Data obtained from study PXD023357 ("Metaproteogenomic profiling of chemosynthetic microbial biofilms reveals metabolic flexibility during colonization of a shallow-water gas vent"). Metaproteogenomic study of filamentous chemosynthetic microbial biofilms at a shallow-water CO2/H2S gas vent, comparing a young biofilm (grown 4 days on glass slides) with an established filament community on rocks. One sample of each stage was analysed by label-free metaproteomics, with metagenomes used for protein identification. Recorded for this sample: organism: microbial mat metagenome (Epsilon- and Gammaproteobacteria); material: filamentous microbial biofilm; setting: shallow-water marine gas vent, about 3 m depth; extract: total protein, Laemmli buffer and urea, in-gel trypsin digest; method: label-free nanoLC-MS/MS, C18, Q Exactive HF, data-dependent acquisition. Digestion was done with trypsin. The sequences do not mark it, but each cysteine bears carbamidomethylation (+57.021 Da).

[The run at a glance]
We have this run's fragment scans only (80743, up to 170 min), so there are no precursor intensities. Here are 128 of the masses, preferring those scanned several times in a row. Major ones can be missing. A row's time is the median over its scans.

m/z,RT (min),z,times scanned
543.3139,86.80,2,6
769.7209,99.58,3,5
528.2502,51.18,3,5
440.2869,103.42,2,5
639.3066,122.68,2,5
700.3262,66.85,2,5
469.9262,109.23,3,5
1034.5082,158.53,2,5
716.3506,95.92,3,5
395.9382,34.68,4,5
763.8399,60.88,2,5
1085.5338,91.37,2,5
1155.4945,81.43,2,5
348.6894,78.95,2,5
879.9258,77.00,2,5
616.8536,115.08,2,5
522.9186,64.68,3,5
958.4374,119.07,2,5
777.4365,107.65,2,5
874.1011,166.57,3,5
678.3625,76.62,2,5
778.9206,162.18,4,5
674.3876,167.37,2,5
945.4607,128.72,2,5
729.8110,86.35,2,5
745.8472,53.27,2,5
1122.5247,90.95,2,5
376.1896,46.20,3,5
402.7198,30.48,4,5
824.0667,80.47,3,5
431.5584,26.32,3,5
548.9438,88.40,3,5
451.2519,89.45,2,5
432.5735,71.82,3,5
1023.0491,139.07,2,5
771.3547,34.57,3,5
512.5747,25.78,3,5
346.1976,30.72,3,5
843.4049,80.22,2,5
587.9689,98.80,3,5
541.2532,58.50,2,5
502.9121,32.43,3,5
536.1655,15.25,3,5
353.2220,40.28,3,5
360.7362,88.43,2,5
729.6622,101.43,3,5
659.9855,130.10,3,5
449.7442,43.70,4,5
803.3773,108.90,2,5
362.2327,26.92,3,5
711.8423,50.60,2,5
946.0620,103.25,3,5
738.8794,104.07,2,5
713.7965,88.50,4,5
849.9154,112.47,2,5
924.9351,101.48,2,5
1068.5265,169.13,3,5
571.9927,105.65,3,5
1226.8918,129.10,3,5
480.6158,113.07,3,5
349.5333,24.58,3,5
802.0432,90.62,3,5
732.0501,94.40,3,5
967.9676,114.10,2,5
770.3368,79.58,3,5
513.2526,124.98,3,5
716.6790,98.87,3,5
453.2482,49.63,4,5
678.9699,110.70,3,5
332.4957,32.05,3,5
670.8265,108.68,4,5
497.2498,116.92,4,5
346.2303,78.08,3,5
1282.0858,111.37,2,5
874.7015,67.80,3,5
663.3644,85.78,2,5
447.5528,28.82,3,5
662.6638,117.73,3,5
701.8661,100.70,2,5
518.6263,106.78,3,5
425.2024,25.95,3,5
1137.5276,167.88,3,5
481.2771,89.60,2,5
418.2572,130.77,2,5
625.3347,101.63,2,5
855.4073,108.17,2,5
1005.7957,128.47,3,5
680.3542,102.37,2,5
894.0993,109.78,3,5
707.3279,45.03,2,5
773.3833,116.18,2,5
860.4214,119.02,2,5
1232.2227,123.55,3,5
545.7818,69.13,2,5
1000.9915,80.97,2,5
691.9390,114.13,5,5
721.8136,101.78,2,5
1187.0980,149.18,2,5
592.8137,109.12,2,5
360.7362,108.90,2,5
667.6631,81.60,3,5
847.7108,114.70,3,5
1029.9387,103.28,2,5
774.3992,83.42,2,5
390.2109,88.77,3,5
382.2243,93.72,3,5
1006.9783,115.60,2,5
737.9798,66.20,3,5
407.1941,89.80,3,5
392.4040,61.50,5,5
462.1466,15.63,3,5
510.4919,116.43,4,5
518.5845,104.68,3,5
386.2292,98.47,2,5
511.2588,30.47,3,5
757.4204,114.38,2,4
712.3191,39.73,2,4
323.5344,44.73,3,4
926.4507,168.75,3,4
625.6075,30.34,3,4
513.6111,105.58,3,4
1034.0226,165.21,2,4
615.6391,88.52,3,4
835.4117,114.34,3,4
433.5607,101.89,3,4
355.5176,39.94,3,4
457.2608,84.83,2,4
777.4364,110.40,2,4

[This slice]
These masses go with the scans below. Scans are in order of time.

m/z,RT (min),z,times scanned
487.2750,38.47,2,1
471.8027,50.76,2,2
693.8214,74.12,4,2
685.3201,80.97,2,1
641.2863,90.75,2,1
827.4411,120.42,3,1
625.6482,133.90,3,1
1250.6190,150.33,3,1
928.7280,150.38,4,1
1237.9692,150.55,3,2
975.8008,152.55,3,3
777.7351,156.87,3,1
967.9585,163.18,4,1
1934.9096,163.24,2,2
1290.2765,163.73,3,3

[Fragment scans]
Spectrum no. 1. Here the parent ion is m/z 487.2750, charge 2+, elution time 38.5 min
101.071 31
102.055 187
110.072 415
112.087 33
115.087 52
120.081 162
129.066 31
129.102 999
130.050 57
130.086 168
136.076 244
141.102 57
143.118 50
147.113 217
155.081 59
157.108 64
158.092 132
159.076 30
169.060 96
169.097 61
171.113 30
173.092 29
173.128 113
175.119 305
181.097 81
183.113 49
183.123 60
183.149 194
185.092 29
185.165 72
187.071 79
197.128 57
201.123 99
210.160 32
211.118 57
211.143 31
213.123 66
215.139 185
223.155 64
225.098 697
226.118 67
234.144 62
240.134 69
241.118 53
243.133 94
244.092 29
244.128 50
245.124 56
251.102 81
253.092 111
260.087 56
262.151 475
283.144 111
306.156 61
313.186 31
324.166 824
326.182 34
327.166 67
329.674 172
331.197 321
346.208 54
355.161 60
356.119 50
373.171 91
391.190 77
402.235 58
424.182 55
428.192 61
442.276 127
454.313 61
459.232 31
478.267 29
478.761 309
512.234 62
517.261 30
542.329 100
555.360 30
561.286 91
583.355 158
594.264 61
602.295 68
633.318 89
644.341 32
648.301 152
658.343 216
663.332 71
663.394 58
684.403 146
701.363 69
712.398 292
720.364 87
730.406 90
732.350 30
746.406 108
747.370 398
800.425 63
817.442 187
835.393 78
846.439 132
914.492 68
Labelled peaks:
m/z 102.055: immonium E
m/z 112.087: immonium R-17
m/z 157.108: y1-18
m/z 158.092: y1-17
m/z 175.119: y1
m/z 211.118: b2-17
m/z 245.124: y2-17
m/z 262.151: y2
m/z 391.190: y3
m/z 454.313: b4
m/z 478.267: precursor-18^2+
m/z 478.761: precursor-17^2+
m/z 555.360: a5
m/z 583.355: b5
m/z 633.318: y5
m/z 684.403: a6
m/z 712.398: b6
m/z 746.406: y6
m/z 800.425: y7-17
m/z 817.442: y7
Suggested sequence: RAILEESR [highly likely]

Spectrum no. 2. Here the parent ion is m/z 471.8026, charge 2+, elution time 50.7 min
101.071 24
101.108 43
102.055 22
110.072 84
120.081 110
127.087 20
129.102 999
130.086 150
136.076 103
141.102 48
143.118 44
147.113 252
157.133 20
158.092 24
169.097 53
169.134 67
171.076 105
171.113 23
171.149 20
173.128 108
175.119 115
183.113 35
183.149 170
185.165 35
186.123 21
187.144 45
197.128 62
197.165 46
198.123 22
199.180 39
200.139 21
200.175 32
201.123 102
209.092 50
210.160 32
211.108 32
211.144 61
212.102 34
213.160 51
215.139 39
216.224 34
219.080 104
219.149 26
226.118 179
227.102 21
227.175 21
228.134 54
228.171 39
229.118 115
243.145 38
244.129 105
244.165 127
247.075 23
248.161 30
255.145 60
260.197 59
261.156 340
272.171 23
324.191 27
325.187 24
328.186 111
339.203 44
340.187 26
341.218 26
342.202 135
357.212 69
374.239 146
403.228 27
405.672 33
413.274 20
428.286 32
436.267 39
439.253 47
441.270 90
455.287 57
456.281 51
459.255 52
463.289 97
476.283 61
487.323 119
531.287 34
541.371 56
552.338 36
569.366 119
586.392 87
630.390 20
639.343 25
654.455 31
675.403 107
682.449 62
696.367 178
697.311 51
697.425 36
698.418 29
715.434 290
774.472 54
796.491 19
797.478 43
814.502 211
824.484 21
Labelled peaks:
m/z 101.108: a1
m/z 102.055: immonium E
m/z 129.102: y1-18
m/z 130.086: y1-17
m/z 147.113: y1
m/z 200.175: a2
m/z 210.160: b2-18
m/z 211.144: b2-17
m/z 228.171: b2
m/z 243.145: y2-18
m/z 244.129: y2-17
m/z 244.165: y4^2+
m/z 261.156: y2
m/z 324.191: EVL-18 internal
m/z 328.186: VEV internal
m/z 339.203: b3-18
m/z 340.187: b3-17
m/z 341.218: LIN internal
m/z 342.202: EVL internal
m/z 357.212: b3
m/z 374.239: y3
m/z 428.286: a4
m/z 439.253: b4-17
m/z 441.270: VEVL internal
m/z 455.287: EVLI internal
m/z 456.281: b4
m/z 463.289: precursor-17^2+
m/z 487.323: y4
m/z 541.371: a5
m/z 552.338: b5-17
m/z 569.366: b5
m/z 586.392: y5
m/z 654.455: a6
m/z 682.449: b6
m/z 697.425: y6-18
m/z 715.434: y6
m/z 796.491: b7
m/z 797.478: y7-17
m/z 814.502: y7
Suggested sequence: KVEVLINK [almost certain]

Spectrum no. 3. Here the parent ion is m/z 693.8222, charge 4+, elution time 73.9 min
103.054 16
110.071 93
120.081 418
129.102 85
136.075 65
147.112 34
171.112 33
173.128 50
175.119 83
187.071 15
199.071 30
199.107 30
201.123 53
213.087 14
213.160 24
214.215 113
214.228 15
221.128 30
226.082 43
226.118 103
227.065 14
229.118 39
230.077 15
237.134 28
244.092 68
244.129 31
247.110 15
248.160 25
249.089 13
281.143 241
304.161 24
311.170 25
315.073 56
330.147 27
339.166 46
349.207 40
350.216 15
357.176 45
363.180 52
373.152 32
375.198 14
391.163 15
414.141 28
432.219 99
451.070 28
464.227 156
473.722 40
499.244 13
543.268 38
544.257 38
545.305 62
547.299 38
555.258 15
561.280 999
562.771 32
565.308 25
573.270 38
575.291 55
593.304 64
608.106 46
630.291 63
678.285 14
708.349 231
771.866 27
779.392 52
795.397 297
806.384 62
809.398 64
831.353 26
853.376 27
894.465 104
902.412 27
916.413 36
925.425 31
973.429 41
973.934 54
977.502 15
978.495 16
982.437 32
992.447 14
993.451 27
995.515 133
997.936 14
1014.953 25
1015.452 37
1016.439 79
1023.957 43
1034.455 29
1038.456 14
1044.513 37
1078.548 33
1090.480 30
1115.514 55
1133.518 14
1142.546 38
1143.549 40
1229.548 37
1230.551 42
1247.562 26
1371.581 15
Labelled peaks:
m/z 110.071: immonium H
m/z 120.081: immonium F
m/z 171.112: PT-28 internal
m/z 175.119: y1
m/z 199.107: PT internal
m/z 213.160: LV internal
m/z 226.082: b2-18
m/z 227.065: b2-17
m/z 230.077: ND internal
m/z 237.134: VH internal
m/z 244.092: b2
m/z 281.143: y5^2+
m/z 339.166: b3-18
m/z 350.216: LVH internal
m/z 357.176: b3
m/z 363.180: y3
m/z 464.227: y4
m/z 543.268: y5-18
m/z 544.257: y5-17
m/z 561.280: y5
m/z 565.308: a5
m/z 575.291: b5-18
m/z 593.304: b5
m/z 708.349: y6
m/z 771.866: b14-18^2+
m/z 809.398: y7
m/z 916.413: b17-17^2+
m/z 973.429: b18-18^2+
m/z 973.934: b18-18^2+ M+1
m/z 982.437: b18^2+
m/z 1016.439: b9-18
m/z 1023.957: b19-18^2+
m/z 1034.455: b9
m/z 1038.456: y9
m/z 1090.480: y20^2+
m/z 1115.514: b10-18
m/z 1133.518: b10
m/z 1229.548: b11-18
m/z 1230.551: b11-18 M+1
m/z 1247.562: b11
Suggested sequence: ENLVHPNDDVNKGQSSNDTFPTGMR [almost certain]

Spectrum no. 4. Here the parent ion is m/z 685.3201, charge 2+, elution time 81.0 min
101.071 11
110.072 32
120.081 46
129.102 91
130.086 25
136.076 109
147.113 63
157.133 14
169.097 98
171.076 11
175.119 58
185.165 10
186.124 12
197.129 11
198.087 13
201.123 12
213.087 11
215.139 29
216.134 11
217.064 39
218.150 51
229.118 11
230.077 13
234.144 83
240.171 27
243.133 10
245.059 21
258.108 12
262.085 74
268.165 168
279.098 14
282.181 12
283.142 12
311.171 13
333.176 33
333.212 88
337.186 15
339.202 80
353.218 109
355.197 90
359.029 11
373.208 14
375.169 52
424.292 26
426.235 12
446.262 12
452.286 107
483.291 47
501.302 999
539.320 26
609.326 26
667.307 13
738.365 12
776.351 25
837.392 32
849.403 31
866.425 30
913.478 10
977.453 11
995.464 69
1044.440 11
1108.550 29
Labelled peaks:
m/z 101.071: immonium Q
m/z 129.102: y1-18
m/z 130.086: y1-17
m/z 136.076: immonium Y
m/z 147.113: y1
m/z 198.087: b2-64
m/z 201.123: y2-17
m/z 218.150: y2
m/z 245.059: b2-17
m/z 262.085: b2
m/z 311.171: b3-64
m/z 333.176: y3
m/z 375.169: b3
m/z 446.262: y4
m/z 609.326: y5
m/z 738.365: y6
m/z 849.403: y7-17
m/z 866.425: y7
m/z 977.453: y8-18
m/z 995.464: y8
m/z 1108.550: y9
Suggested sequence: M[Oxidation]NIEQEYLDAK [almost certain]

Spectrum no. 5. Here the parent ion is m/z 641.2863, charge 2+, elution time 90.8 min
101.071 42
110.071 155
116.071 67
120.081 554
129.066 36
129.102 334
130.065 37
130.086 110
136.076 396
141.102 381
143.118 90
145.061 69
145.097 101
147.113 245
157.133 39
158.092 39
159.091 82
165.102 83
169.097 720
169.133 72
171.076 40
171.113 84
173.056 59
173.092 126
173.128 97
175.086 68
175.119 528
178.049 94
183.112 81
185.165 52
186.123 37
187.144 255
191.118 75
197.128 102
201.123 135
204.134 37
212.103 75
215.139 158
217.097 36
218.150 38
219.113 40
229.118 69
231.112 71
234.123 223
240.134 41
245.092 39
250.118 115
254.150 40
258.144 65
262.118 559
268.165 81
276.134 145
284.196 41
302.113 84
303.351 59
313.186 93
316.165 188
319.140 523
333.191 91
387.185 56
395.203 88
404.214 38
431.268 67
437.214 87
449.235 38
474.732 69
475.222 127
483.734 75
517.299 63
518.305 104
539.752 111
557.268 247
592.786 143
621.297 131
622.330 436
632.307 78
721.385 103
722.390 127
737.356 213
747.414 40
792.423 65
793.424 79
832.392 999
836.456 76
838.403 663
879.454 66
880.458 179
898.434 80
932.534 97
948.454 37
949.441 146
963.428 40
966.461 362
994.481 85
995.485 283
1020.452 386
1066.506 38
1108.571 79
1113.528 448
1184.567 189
Labelled peaks:
m/z 120.081: immonium F
m/z 136.076: immonium Y
m/z 158.092: y1-17
m/z 175.119: y1
m/z 234.123: a2
m/z 245.092: b2-17
m/z 262.118: b2
m/z 302.113: b3-17
m/z 319.140: b3
m/z 395.203: y3
m/z 621.297: y5
m/z 832.392: y7
m/z 963.428: y8
m/z 1020.452: y9
Suggested sequence: NFGMPNPEGYR [more likely than not]

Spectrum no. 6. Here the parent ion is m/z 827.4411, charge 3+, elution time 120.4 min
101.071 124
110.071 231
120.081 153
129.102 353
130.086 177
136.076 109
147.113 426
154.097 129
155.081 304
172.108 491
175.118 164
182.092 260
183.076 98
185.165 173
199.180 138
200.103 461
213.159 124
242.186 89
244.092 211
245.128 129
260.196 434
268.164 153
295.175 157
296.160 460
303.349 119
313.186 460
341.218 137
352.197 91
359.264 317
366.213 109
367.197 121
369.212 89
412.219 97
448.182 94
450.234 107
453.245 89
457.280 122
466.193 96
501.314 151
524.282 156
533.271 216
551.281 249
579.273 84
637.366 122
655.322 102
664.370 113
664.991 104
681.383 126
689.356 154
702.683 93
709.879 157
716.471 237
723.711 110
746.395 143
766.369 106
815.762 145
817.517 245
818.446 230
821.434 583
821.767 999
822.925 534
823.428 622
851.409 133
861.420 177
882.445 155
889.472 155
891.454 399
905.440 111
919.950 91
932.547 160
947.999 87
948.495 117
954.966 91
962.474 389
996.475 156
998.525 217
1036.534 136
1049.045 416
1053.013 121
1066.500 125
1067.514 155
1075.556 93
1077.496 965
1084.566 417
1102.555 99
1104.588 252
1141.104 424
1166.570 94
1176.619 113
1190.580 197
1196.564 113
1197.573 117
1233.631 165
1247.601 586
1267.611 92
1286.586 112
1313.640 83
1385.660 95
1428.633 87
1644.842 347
Labelled peaks: no assignments
Suggested sequence: none found

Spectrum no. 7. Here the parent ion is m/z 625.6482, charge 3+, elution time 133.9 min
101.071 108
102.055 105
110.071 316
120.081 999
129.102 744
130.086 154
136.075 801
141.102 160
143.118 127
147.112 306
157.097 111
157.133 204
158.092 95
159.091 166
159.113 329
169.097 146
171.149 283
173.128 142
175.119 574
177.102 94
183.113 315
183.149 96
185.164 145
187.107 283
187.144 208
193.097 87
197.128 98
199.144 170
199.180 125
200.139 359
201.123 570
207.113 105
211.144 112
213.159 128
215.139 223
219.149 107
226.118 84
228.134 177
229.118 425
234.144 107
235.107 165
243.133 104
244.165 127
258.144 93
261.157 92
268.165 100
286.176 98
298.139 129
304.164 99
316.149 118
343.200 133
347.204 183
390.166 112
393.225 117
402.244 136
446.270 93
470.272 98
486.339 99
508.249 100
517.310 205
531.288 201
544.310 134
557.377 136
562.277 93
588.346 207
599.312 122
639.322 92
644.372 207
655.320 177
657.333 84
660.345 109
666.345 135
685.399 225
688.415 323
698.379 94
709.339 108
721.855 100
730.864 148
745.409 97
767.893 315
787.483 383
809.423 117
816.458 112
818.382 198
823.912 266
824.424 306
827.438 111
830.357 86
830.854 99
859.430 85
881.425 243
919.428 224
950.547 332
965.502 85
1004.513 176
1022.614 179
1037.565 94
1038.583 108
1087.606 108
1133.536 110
Labelled peaks:
m/z 102.055: immonium E
m/z 110.071: immonium H
m/z 136.075: immonium Y
m/z 158.092: y1-17
m/z 175.119: y1
m/z 201.123: a2
m/z 229.118: b2
m/z 298.139: b3-18
m/z 316.149: b3
m/z 486.339: y4
m/z 544.310: y9^2+
m/z 557.377: y5
m/z 657.333: y11-18^2+
m/z 666.345: y11^2+
m/z 688.415: y6
m/z 721.855: y12-18^2+
m/z 730.864: y12^2+
m/z 787.483: y7
m/z 823.912: y14^2+
m/z 881.425: y15^2+
m/z 950.547: y8
m/z 1087.606: y9
Suggested sequence: LDSVEDEHYVMAVLVR [almost certain]

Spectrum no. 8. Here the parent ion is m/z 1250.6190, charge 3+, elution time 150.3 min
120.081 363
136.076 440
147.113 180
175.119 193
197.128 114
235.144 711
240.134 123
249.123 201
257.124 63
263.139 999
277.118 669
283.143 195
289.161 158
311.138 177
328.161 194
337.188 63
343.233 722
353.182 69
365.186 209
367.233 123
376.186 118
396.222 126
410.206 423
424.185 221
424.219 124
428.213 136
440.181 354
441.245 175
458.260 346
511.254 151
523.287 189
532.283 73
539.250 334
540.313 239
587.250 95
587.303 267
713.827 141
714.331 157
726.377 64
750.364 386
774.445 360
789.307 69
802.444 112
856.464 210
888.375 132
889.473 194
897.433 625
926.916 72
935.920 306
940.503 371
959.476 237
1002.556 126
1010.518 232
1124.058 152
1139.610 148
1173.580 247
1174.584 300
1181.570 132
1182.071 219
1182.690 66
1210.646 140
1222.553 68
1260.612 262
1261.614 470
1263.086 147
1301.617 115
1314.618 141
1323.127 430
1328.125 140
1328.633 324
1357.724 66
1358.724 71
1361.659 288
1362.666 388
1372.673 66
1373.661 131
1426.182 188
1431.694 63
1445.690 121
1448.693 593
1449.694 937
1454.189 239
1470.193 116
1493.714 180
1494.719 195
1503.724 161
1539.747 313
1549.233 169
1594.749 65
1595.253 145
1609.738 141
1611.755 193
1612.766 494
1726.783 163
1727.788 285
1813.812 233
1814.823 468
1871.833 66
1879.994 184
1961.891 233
Labelled peaks:
m/z 120.081: immonium F
m/z 136.076: immonium Y
m/z 175.119: y1
m/z 240.134: b3-18
m/z 289.161: y2
m/z 337.188: PAPA internal
m/z 424.219: PAPAS internal
m/z 428.213: b5-18
m/z 523.287: PAPASV internal
m/z 726.377: b8-18
m/z 774.445: y7
m/z 856.464: y16^2+
m/z 889.473: y8
m/z 940.503: y18^2+
m/z 1002.556: y9
m/z 1124.058: y21^2+
m/z 1139.610: y10
m/z 1181.570: y22^2+
m/z 1182.071: y22^2+ M+1
m/z 1210.646: y11
m/z 1314.618: y25-17^2+
m/z 1323.127: y25^2+
m/z 1357.724: y12
m/z 1358.724: y12 M+1
m/z 1372.673: y26^2+
m/z 1445.690: y27-17^2+
m/z 1454.189: y27^2+
m/z 1494.719: y28-18^2+
m/z 1503.724: b15
m/z 1594.749: y30-17^2+
m/z 1595.253: y30-17^2+ M+1
m/z 1879.994: y18
Suggested sequence: GSITSVQAVYVPADDLTDPAPASVFAHLDATTVLNR and a potassium ion in place of a proton (+37.956 Da), position not fixed by the fragments [about even]

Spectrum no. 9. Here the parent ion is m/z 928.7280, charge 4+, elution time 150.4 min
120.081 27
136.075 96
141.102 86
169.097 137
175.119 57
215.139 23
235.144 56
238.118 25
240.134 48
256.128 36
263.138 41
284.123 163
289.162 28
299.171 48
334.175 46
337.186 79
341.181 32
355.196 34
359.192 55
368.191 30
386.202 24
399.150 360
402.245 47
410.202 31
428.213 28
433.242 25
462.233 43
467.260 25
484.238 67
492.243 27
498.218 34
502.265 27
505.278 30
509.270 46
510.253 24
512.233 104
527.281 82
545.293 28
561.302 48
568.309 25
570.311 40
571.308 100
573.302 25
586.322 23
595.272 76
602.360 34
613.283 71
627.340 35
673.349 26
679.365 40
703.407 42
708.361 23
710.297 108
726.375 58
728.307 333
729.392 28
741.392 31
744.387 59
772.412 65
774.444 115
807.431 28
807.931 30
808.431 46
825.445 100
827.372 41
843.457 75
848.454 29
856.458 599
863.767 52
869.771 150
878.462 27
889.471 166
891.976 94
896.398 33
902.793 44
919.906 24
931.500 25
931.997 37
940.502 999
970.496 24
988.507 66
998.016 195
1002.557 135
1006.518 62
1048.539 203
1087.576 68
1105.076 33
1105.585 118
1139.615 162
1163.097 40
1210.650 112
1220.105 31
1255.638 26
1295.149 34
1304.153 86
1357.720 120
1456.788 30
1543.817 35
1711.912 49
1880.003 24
Labelled peaks:
m/z 120.081: immonium F
m/z 136.075: immonium Y
m/z 141.102: PA-28 internal
m/z 169.097: PA internal
m/z 175.119: y1
m/z 215.139: IT internal
m/z 235.144: VY-28 internal
m/z 238.118: PAS-18 internal
m/z 240.134: b3-18
m/z 256.128: PAS internal
m/z 263.138: VY internal
m/z 284.123: PAD internal
m/z 289.162: y2
m/z 299.171: VQA internal
m/z 334.175: AVY internal
m/z 337.186: PAPA internal
m/z 341.181: b4-18
m/z 355.196: PASV internal
m/z 359.192: b4
m/z 386.202: SVQA internal
m/z 399.150: PADD internal
m/z 402.245: y3
m/z 428.213: b5-18
m/z 433.242: AVYV internal
m/z 462.233: QAVY internal
m/z 502.265: PASVF internal
m/z 512.233: PADDL internal
m/z 527.281: b6-18
m/z 545.293: b6
m/z 561.302: y10-18^2+
m/z 570.311: y10^2+
m/z 571.308: y16^3+
m/z 573.302: PASVFA internal
m/z 602.360: y5
m/z 613.283: PADDLT internal
m/z 627.340: y18^3+
m/z 673.349: b7
m/z 679.365: y12^2+
m/z 703.407: y6
m/z 726.375: b8-18
m/z 744.387: b8
m/z 772.412: y14^2+
m/z 774.444: y7
m/z 807.931: y15^2+
m/z 808.431: y15^2+ M+1
m/z 825.445: b9-18
m/z 843.457: b9
m/z 856.458: y16^2+
m/z 869.771: y25^3+
m/z 889.471: y8
m/z 891.976: y17^2+
m/z 902.793: y26^3+
m/z 931.500: y18-18^2+
m/z 931.997: y18-17^2+
m/z 940.502: y18^2+
m/z 988.507: b10-18
m/z 998.016: y19^2+
m/z 1002.557: y9
m/z 1006.518: b10
m/z 1048.539: y20^2+
m/z 1087.576: b11-18
m/z 1105.076: y21^2+
m/z 1105.585: b11
m/z 1139.615: y10
m/z 1210.650: y11
m/z 1220.105: y23^2+
m/z 1295.149: y25-18^2+
m/z 1304.153: y25^2+
m/z 1357.720: y12
m/z 1456.788: y13
m/z 1543.817: y14
m/z 1711.912: y16
m/z 1880.003: y18
Suggested sequence: GSITSVQAVYVPADDLTDPAPASVFAHLDATTVLNR [almost certain]

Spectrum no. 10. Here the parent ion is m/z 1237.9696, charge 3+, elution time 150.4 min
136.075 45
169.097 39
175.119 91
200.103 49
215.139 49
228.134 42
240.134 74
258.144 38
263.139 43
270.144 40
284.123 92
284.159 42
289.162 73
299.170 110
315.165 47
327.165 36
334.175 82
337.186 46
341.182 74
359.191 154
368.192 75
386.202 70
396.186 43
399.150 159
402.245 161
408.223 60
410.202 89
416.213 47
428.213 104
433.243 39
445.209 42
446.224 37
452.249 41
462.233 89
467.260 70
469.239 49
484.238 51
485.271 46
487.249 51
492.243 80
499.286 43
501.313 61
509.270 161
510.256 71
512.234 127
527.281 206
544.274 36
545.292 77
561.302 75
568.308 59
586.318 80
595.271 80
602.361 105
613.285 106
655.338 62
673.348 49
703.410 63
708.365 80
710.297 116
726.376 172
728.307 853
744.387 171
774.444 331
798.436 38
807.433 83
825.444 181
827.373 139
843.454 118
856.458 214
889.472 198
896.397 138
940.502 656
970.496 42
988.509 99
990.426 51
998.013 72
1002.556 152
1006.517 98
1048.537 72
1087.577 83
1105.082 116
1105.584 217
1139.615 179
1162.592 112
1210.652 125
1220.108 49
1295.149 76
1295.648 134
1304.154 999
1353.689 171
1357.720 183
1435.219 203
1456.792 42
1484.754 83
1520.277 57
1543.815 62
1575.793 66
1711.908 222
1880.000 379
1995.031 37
The same neutral mass as scan 9, in a different charge state and at about the same time. Recurring here: scan 9's y16^2+, y18, y18^2+, y19^2+, y20^2+, y21^2+, y23^2+ and y25^2+.
Labelled peaks:
m/z 136.075: immonium Y
m/z 169.097: PA internal
m/z 175.119: y1
m/z 200.103: QA internal
m/z 215.139: IT internal
m/z 228.134: VQ internal
m/z 240.134: b3-18
m/z 258.144: b3
m/z 263.139: VY internal
m/z 284.123: PAD internal
m/z 289.162: y2
m/z 299.170: VQA internal
m/z 315.165: SVQ internal
m/z 327.165: APAS internal
m/z 334.175: AVY internal
m/z 337.186: PAPA internal
m/z 341.182: b4-18
m/z 359.191: b4
m/z 386.202: SVQA internal
m/z 399.150: PADD internal
m/z 402.245: y3
m/z 416.213: TSVQ internal
m/z 428.213: b5-18
m/z 433.243: AVYV internal
m/z 446.224: b5
m/z 462.233: QAVY internal
m/z 501.313: y4
m/z 512.234: PADDL internal
m/z 527.281: b6-18
m/z 545.292: b6
m/z 561.302: y10-18^2+
m/z 602.361: y5
m/z 613.285: PADDLT internal
m/z 655.338: b7-18
m/z 673.348: b7
m/z 703.410: y6
m/z 726.376: b8-18
m/z 744.387: b8
m/z 774.444: y7
m/z 825.444: b9-18
m/z 843.454: b9
m/z 856.458: y16^2+
m/z 889.472: y8
m/z 940.502: y18^2+
m/z 988.509: b10-18
m/z 998.013: y19^2+
m/z 1002.556: y9
m/z 1006.517: b10
m/z 1048.537: y20^2+
m/z 1087.577: b11-18
m/z 1105.082: y21^2+
m/z 1105.584: b11
m/z 1139.615: y10
m/z 1162.592: y22^2+
m/z 1210.652: y11
m/z 1220.108: y23^2+
m/z 1295.149: y25-18^2+
m/z 1295.648: y25-17^2+
m/z 1304.154: y25^2+
m/z 1353.689: y26^2+
m/z 1357.720: y12
m/z 1435.219: y27^2+
m/z 1456.792: y13
m/z 1484.754: y28^2+
m/z 1520.277: y29^2+
m/z 1543.815: y14
m/z 1575.793: y30-17^2+
m/z 1711.908: y16
m/z 1880.000: y18
m/z 1995.031: y19
Suggested sequence: GSITSVQAVYVPADDLTDPAPASVFAHLDATTVLNR [almost certain]

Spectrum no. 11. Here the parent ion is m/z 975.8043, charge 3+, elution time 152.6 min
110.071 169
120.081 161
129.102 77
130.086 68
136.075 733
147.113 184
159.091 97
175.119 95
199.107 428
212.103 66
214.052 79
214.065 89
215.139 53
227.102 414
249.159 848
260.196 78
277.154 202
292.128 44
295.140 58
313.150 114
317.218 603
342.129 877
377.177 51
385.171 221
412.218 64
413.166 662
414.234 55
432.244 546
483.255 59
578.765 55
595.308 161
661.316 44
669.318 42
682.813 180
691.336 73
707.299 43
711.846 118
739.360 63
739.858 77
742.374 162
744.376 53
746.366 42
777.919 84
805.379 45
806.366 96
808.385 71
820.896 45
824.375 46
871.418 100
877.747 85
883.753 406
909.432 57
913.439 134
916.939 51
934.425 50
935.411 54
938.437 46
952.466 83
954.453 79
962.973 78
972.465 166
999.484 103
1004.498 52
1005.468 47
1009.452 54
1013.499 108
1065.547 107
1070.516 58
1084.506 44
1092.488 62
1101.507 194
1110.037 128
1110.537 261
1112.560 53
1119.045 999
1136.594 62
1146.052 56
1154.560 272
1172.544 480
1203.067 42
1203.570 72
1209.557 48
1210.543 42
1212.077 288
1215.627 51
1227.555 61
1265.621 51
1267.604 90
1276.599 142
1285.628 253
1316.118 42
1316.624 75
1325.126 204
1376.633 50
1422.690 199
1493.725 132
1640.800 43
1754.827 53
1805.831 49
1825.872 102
Labelled peaks:
m/z 110.071: immonium H
m/z 120.081: immonium F
m/z 129.102: y1-18
m/z 130.086: y1-17
m/z 136.075: immonium Y
m/z 147.113: y1
m/z 249.159: a2
m/z 260.196: y2
m/z 277.154: b2
m/z 295.140: PNT-18 internal
m/z 313.150: PNT internal
m/z 342.129: PED internal
m/z 412.218: PNTV internal
m/z 413.166: PEDA internal
m/z 483.255: PNTVA internal
m/z 820.896: y14^2+
m/z 883.753: y24^3+
m/z 913.439: y16^2+
m/z 954.453: y17-17^2+
m/z 962.973: y17^2+
m/z 1004.498: y18-18^2+
m/z 1013.499: y18^2+
m/z 1070.516: y19^2+
m/z 1110.037: y20-18^2+
m/z 1110.537: y20-17^2+
m/z 1119.045: y20^2+
m/z 1146.052: y21-17^2+
m/z 1154.560: y21^2+
m/z 1203.067: y22-18^2+
m/z 1203.570: y22-17^2+
m/z 1212.077: y22^2+
m/z 1267.604: b12-18
m/z 1276.599: b23^2+
m/z 1316.118: y24-18^2+
m/z 1316.624: y24-17^2+
m/z 1325.126: y24^2+
m/z 1640.800: y14
m/z 1754.827: y15
m/z 1825.872: y16
Suggested sequence: LYPEDAPNTVANLAHLAQEGFYDNLK + a sodium ion in place of a proton (+21.982 Da) (site open) [highly likely]

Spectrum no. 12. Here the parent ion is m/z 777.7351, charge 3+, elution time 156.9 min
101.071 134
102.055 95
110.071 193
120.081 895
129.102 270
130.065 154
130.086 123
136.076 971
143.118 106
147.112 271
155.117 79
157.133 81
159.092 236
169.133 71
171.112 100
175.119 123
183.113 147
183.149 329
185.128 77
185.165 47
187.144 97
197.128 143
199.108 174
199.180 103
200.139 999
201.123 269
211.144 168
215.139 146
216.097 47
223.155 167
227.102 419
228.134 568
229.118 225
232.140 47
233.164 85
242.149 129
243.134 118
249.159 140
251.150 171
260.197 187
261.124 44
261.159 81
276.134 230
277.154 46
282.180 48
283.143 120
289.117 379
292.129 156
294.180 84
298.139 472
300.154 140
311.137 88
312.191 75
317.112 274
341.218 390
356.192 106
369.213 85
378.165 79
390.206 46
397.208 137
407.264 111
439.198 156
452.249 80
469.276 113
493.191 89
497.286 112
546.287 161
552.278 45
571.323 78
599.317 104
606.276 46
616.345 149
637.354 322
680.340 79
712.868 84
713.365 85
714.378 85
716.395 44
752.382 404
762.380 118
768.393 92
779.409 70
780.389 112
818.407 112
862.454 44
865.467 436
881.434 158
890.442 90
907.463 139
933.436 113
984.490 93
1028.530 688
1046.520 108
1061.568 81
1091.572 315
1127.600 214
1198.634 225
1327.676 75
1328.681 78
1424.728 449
Labelled peaks:
m/z 101.071: immonium Q
m/z 102.055: immonium E
m/z 120.081: immonium F
m/z 129.102: y1-18
m/z 130.086: y1-17
m/z 136.076: immonium Y
m/z 143.118: IG-28 internal
m/z 147.112: y1
m/z 171.112: IG internal
m/z 199.108: PE-28 internal
m/z 200.139: a2
m/z 201.123: ID-28 internal
m/z 227.102: PE internal
m/z 228.134: b2
m/z 229.118: ID internal
m/z 233.164: FL-28 internal
m/z 242.149: IGA internal
m/z 249.159: YI-28 internal
m/z 260.197: y2
m/z 261.159: FL internal
m/z 276.134: GAF internal
m/z 277.154: YI internal
m/z 283.143: FY-28 internal
m/z 292.129: YQ internal
m/z 298.139: PEA internal
m/z 300.154: EAV internal
m/z 311.137: FY internal
m/z 341.218: b3
m/z 378.165: TEF internal
m/z 397.208: PEAV internal
m/z 407.264: y3
m/z 439.198: FYQ internal
m/z 452.249: b5-17
m/z 469.276: b5
m/z 493.191: DTEF internal
m/z 599.317: b6-17
m/z 616.345: b6
m/z 637.354: y5
m/z 712.868: y12^2+
m/z 713.365: y12^2+ M+1
m/z 752.382: y6
m/z 762.380: b7-17
m/z 779.409: b7
m/z 865.467: y7
m/z 890.442: b8-17
m/z 907.463: b8
m/z 1028.530: y8
m/z 1127.600: y9
m/z 1198.634: y10
m/z 1327.676: y11
m/z 1328.681: y11 M+1
m/z 1424.728: y12
Suggested sequence: NLIGAFYQPEAVYIDTEFLK [almost certain]

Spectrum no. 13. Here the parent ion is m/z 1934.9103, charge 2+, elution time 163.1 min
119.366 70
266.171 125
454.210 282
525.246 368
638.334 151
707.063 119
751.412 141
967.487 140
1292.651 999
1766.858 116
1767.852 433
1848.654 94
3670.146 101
Labelled peaks:
m/z 454.210: y3
m/z 525.246: y4
m/z 638.334: y5
m/z 751.412: y6
m/z 967.487: y8
m/z 1292.651: y11
m/z 1766.858: y15
m/z 1767.852: y15 M+1
Suggested sequence: AKQYN[Deamidated]AGVQDYRQTYWQPDYVPLDTDLLACFK via the M+1 peak [less likely] or AKQYNAGVQ[Deamidated]DYRQTYWQPDYVPLDTDLLACFK via the M+1 peak [less likely] or AKQYNAGVQDYRQ[Deamidated]TYWQPDYVPLDTDLLACFK via the M+1 peak [less likely] or AKQYNAGVQDYRQTYWQPDYVPLDTDLLACFK via the M+2 peak [less likely]

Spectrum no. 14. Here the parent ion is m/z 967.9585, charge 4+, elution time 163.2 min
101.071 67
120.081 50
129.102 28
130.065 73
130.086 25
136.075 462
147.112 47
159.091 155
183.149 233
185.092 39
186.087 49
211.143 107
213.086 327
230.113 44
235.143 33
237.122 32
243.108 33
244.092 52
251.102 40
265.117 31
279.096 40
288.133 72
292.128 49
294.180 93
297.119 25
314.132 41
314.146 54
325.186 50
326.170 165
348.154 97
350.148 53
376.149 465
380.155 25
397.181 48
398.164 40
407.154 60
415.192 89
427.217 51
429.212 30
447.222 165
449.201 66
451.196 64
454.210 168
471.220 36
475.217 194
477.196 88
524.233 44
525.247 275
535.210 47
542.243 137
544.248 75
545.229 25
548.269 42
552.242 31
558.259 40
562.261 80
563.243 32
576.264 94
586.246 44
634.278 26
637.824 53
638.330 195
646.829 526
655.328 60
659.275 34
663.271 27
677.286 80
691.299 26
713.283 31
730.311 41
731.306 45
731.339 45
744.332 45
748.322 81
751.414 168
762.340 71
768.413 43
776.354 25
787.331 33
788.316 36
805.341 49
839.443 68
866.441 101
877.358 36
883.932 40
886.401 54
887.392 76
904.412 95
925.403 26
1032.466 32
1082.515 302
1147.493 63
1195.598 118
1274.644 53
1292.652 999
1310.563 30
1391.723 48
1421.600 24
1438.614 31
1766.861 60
Labelled peaks:
m/z 101.071: immonium Q
m/z 120.081: immonium F
m/z 129.102: y1-18
m/z 130.086: y1-17
m/z 136.075: immonium Y
m/z 147.112: y1
m/z 159.091: immonium W
m/z 183.149: PL-28 internal
m/z 185.092: PD-28 internal
m/z 211.143: PL internal
m/z 213.086: PD internal
m/z 230.113: QT internal
m/z 237.122: TY-28 internal
m/z 244.092: QD internal
m/z 251.102: YN[Deamidated]-28 internal
m/z 265.117: TY internal
m/z 279.096: YN[Deamidated] internal
m/z 292.128: QY internal
m/z 294.180: y2
m/z 326.170: PLD internal
m/z 350.148: YW internal
m/z 376.149: PDY internal
m/z 407.154: QYN[Deamidated] internal
m/z 427.217: PLDT internal
m/z 451.196: TYW internal
m/z 454.210: y3
m/z 475.217: PDYV internal
m/z 525.247: y4
m/z 542.243: PLDTD internal
m/z 637.824: y11-18^2+
m/z 638.330: y5
m/z 646.829: y11^2+
m/z 655.328: PLDTDL internal
m/z 751.414: y6
m/z 866.441: y7
m/z 883.932: y15^2+
m/z 1082.515: y9
m/z 1195.598: y10
m/z 1274.644: y11-18
m/z 1292.652: y11
m/z 1391.723: y12
m/z 1766.861: y15
Suggested sequence: AKQYN[Deamidated]AGVQDYRQTYWQPDYVPLDTDLLACFK via the M+1 peak [less likely] or AKQ[Deamidated]YNAGVQDYRQTYWQPDYVPLDTDLLACFK via the M+1 peak [less likely] or AKQYNAGVQDYRQTYWQ[Deamidated]PDYVPLDTDLLACFK via the M+1 peak [less likely] or AKQYNAGVQ[Deamidated]DYRQTYWQPDYVPLDTDLLACFK via the M+1 peak [less likely]

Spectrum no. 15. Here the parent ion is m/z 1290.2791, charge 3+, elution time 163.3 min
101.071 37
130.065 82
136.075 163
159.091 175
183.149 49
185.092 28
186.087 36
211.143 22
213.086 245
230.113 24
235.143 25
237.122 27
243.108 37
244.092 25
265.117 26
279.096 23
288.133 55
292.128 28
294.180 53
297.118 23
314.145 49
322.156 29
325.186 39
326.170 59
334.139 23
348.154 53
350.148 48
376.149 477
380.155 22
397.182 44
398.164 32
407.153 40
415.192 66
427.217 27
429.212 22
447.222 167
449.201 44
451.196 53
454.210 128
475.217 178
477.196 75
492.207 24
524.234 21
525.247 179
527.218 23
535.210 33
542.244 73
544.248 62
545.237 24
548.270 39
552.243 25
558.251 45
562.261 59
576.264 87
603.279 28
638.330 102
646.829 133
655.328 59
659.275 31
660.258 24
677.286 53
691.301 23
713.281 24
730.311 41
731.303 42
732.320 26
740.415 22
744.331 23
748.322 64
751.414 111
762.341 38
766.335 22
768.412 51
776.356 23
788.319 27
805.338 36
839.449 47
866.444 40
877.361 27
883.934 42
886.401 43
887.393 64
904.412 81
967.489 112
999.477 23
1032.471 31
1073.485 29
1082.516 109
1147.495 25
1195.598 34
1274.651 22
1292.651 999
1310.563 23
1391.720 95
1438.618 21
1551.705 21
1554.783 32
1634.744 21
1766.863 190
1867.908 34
Labelled peaks:
m/z 101.071: immonium Q
m/z 136.075: immonium Y
m/z 159.091: immonium W
m/z 183.149: PL-28 internal
m/z 185.092: PD-28 internal
m/z 211.143: PL internal
m/z 213.086: PD internal
m/z 230.113: QT internal
m/z 237.122: TY-28 internal
m/z 244.092: QD internal
m/z 265.117: TY internal
m/z 279.096: YN[Deamidated] internal
m/z 292.128: QY internal
m/z 294.180: y2
m/z 322.156: YW-28 internal
m/z 326.170: PLD internal
m/z 350.148: YW internal
m/z 376.149: PDY internal
m/z 407.153: QYN[Deamidated] internal
m/z 427.217: PLDT internal
m/z 451.196: TYW internal
m/z 454.210: y3
m/z 475.217: PDYV internal
m/z 525.247: y4
m/z 542.244: PLDTD internal
m/z 638.330: y5
m/z 646.829: y11^2+
m/z 655.328: PLDTDL internal
m/z 751.414: y6
m/z 866.444: y7
m/z 883.934: y15^2+
m/z 967.489: y8
m/z 1082.516: y9
m/z 1195.598: y10
m/z 1274.651: y11-18
m/z 1292.651: y11
m/z 1391.720: y12
m/z 1554.783: y13
m/z 1766.863: y15
Suggested sequence: AKQYN[Deamidated]AGVQDYRQTYWQPDYVPLDTDLLACFK via the M+1 peak [less likely] or AKQ[Deamidated]YNAGVQDYRQTYWQPDYVPLDTDLLACFK via the M+1 peak [less likely] or AKQYNAGVQDYRQTYWQ[Deamidated]PDYVPLDTDLLACFK via the M+1 peak [less likely] or AKQYNAGVQDYRQ[Deamidated]TYWQPDYVPLDTDLLACFK via the M+1 peak [less likely]

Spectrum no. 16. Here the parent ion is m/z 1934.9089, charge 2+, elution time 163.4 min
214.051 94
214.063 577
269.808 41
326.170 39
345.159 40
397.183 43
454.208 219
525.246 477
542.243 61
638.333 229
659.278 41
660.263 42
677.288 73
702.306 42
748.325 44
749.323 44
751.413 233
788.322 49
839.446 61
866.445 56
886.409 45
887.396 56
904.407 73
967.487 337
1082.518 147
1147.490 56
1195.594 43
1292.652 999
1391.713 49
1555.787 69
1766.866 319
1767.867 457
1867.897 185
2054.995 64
Labelled peaks:
m/z 326.170: PLD internal
m/z 345.159: LAC internal
m/z 454.208: y3
m/z 525.246: y4
m/z 542.243: PLDTD internal
m/z 638.333: y5
m/z 751.413: y6
m/z 866.445: y7
m/z 967.487: y8
m/z 1082.518: y9
m/z 1195.594: y10
m/z 1292.652: y11
m/z 1391.713: y12
m/z 1766.866: y15
m/z 1767.867: y15 M+1
Suggested sequence: AKQYN[Deamidated]AGVQDYRQTYWQPDYVPLDTDLLACFK via the M+1 peak [less likely] or AKQYNAGVQ[Deamidated]DYRQTYWQPDYVPLDTDLLACFK via the M+1 peak [less likely] or AKQYNAGVQDYRQTYWQPDYVPLDTDLLACFK via the M+2 peak [less likely] or AKQYNAGVQDYRQ[Deamidated]TYWQPDYVPLDTDLLACFK via the M+1 peak [less likely]

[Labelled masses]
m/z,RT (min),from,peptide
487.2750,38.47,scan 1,RAILEESR
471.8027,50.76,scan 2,KVEVLINK
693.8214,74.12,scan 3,ENLVHPNDDVNKGQSSNDTFPTGMR
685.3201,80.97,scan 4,M[Oxidation]NIEQEYLDAK
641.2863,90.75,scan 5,NFGMPNPEGYR (uncertain)
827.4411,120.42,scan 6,no label
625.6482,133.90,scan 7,LDSVEDEHYVMAVLVR
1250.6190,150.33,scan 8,GSITSVQAVYVPADDLTDPAPASVFAHLDATTVLNR + a potassium ion in place of a proton (+37.956 Da) (site open) (only a guess)
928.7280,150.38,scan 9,GSITSVQAVYVPADDLTDPAPASVFAHLDATTVLNR
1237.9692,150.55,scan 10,GSITSVQAVYVPADDLTDPAPASVFAHLDATTVLNR
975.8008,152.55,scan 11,LYPEDAPNTVANLAHLAQEGFYDNLK with a sodium ion in place of a proton (+21.982 Da); the site is not settled
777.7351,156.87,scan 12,NLIGAFYQPEAVYIDTEFLK
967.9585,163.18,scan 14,AKQYN[Deamidated]AGVQDYRQTYWQPDYVPLDTDLLACFK via the M+1 peak (only a guess)
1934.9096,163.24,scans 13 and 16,AKQYN[Deamidated]AGVQDYRQTYWQPDYVPLDTDLLACFK via the M+1 peak (only a guess)
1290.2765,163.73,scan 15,AKQYN[Deamidated]AGVQDYRQTYWQPDYVPLDTDLLACFK via the M+1 peak (only a guess)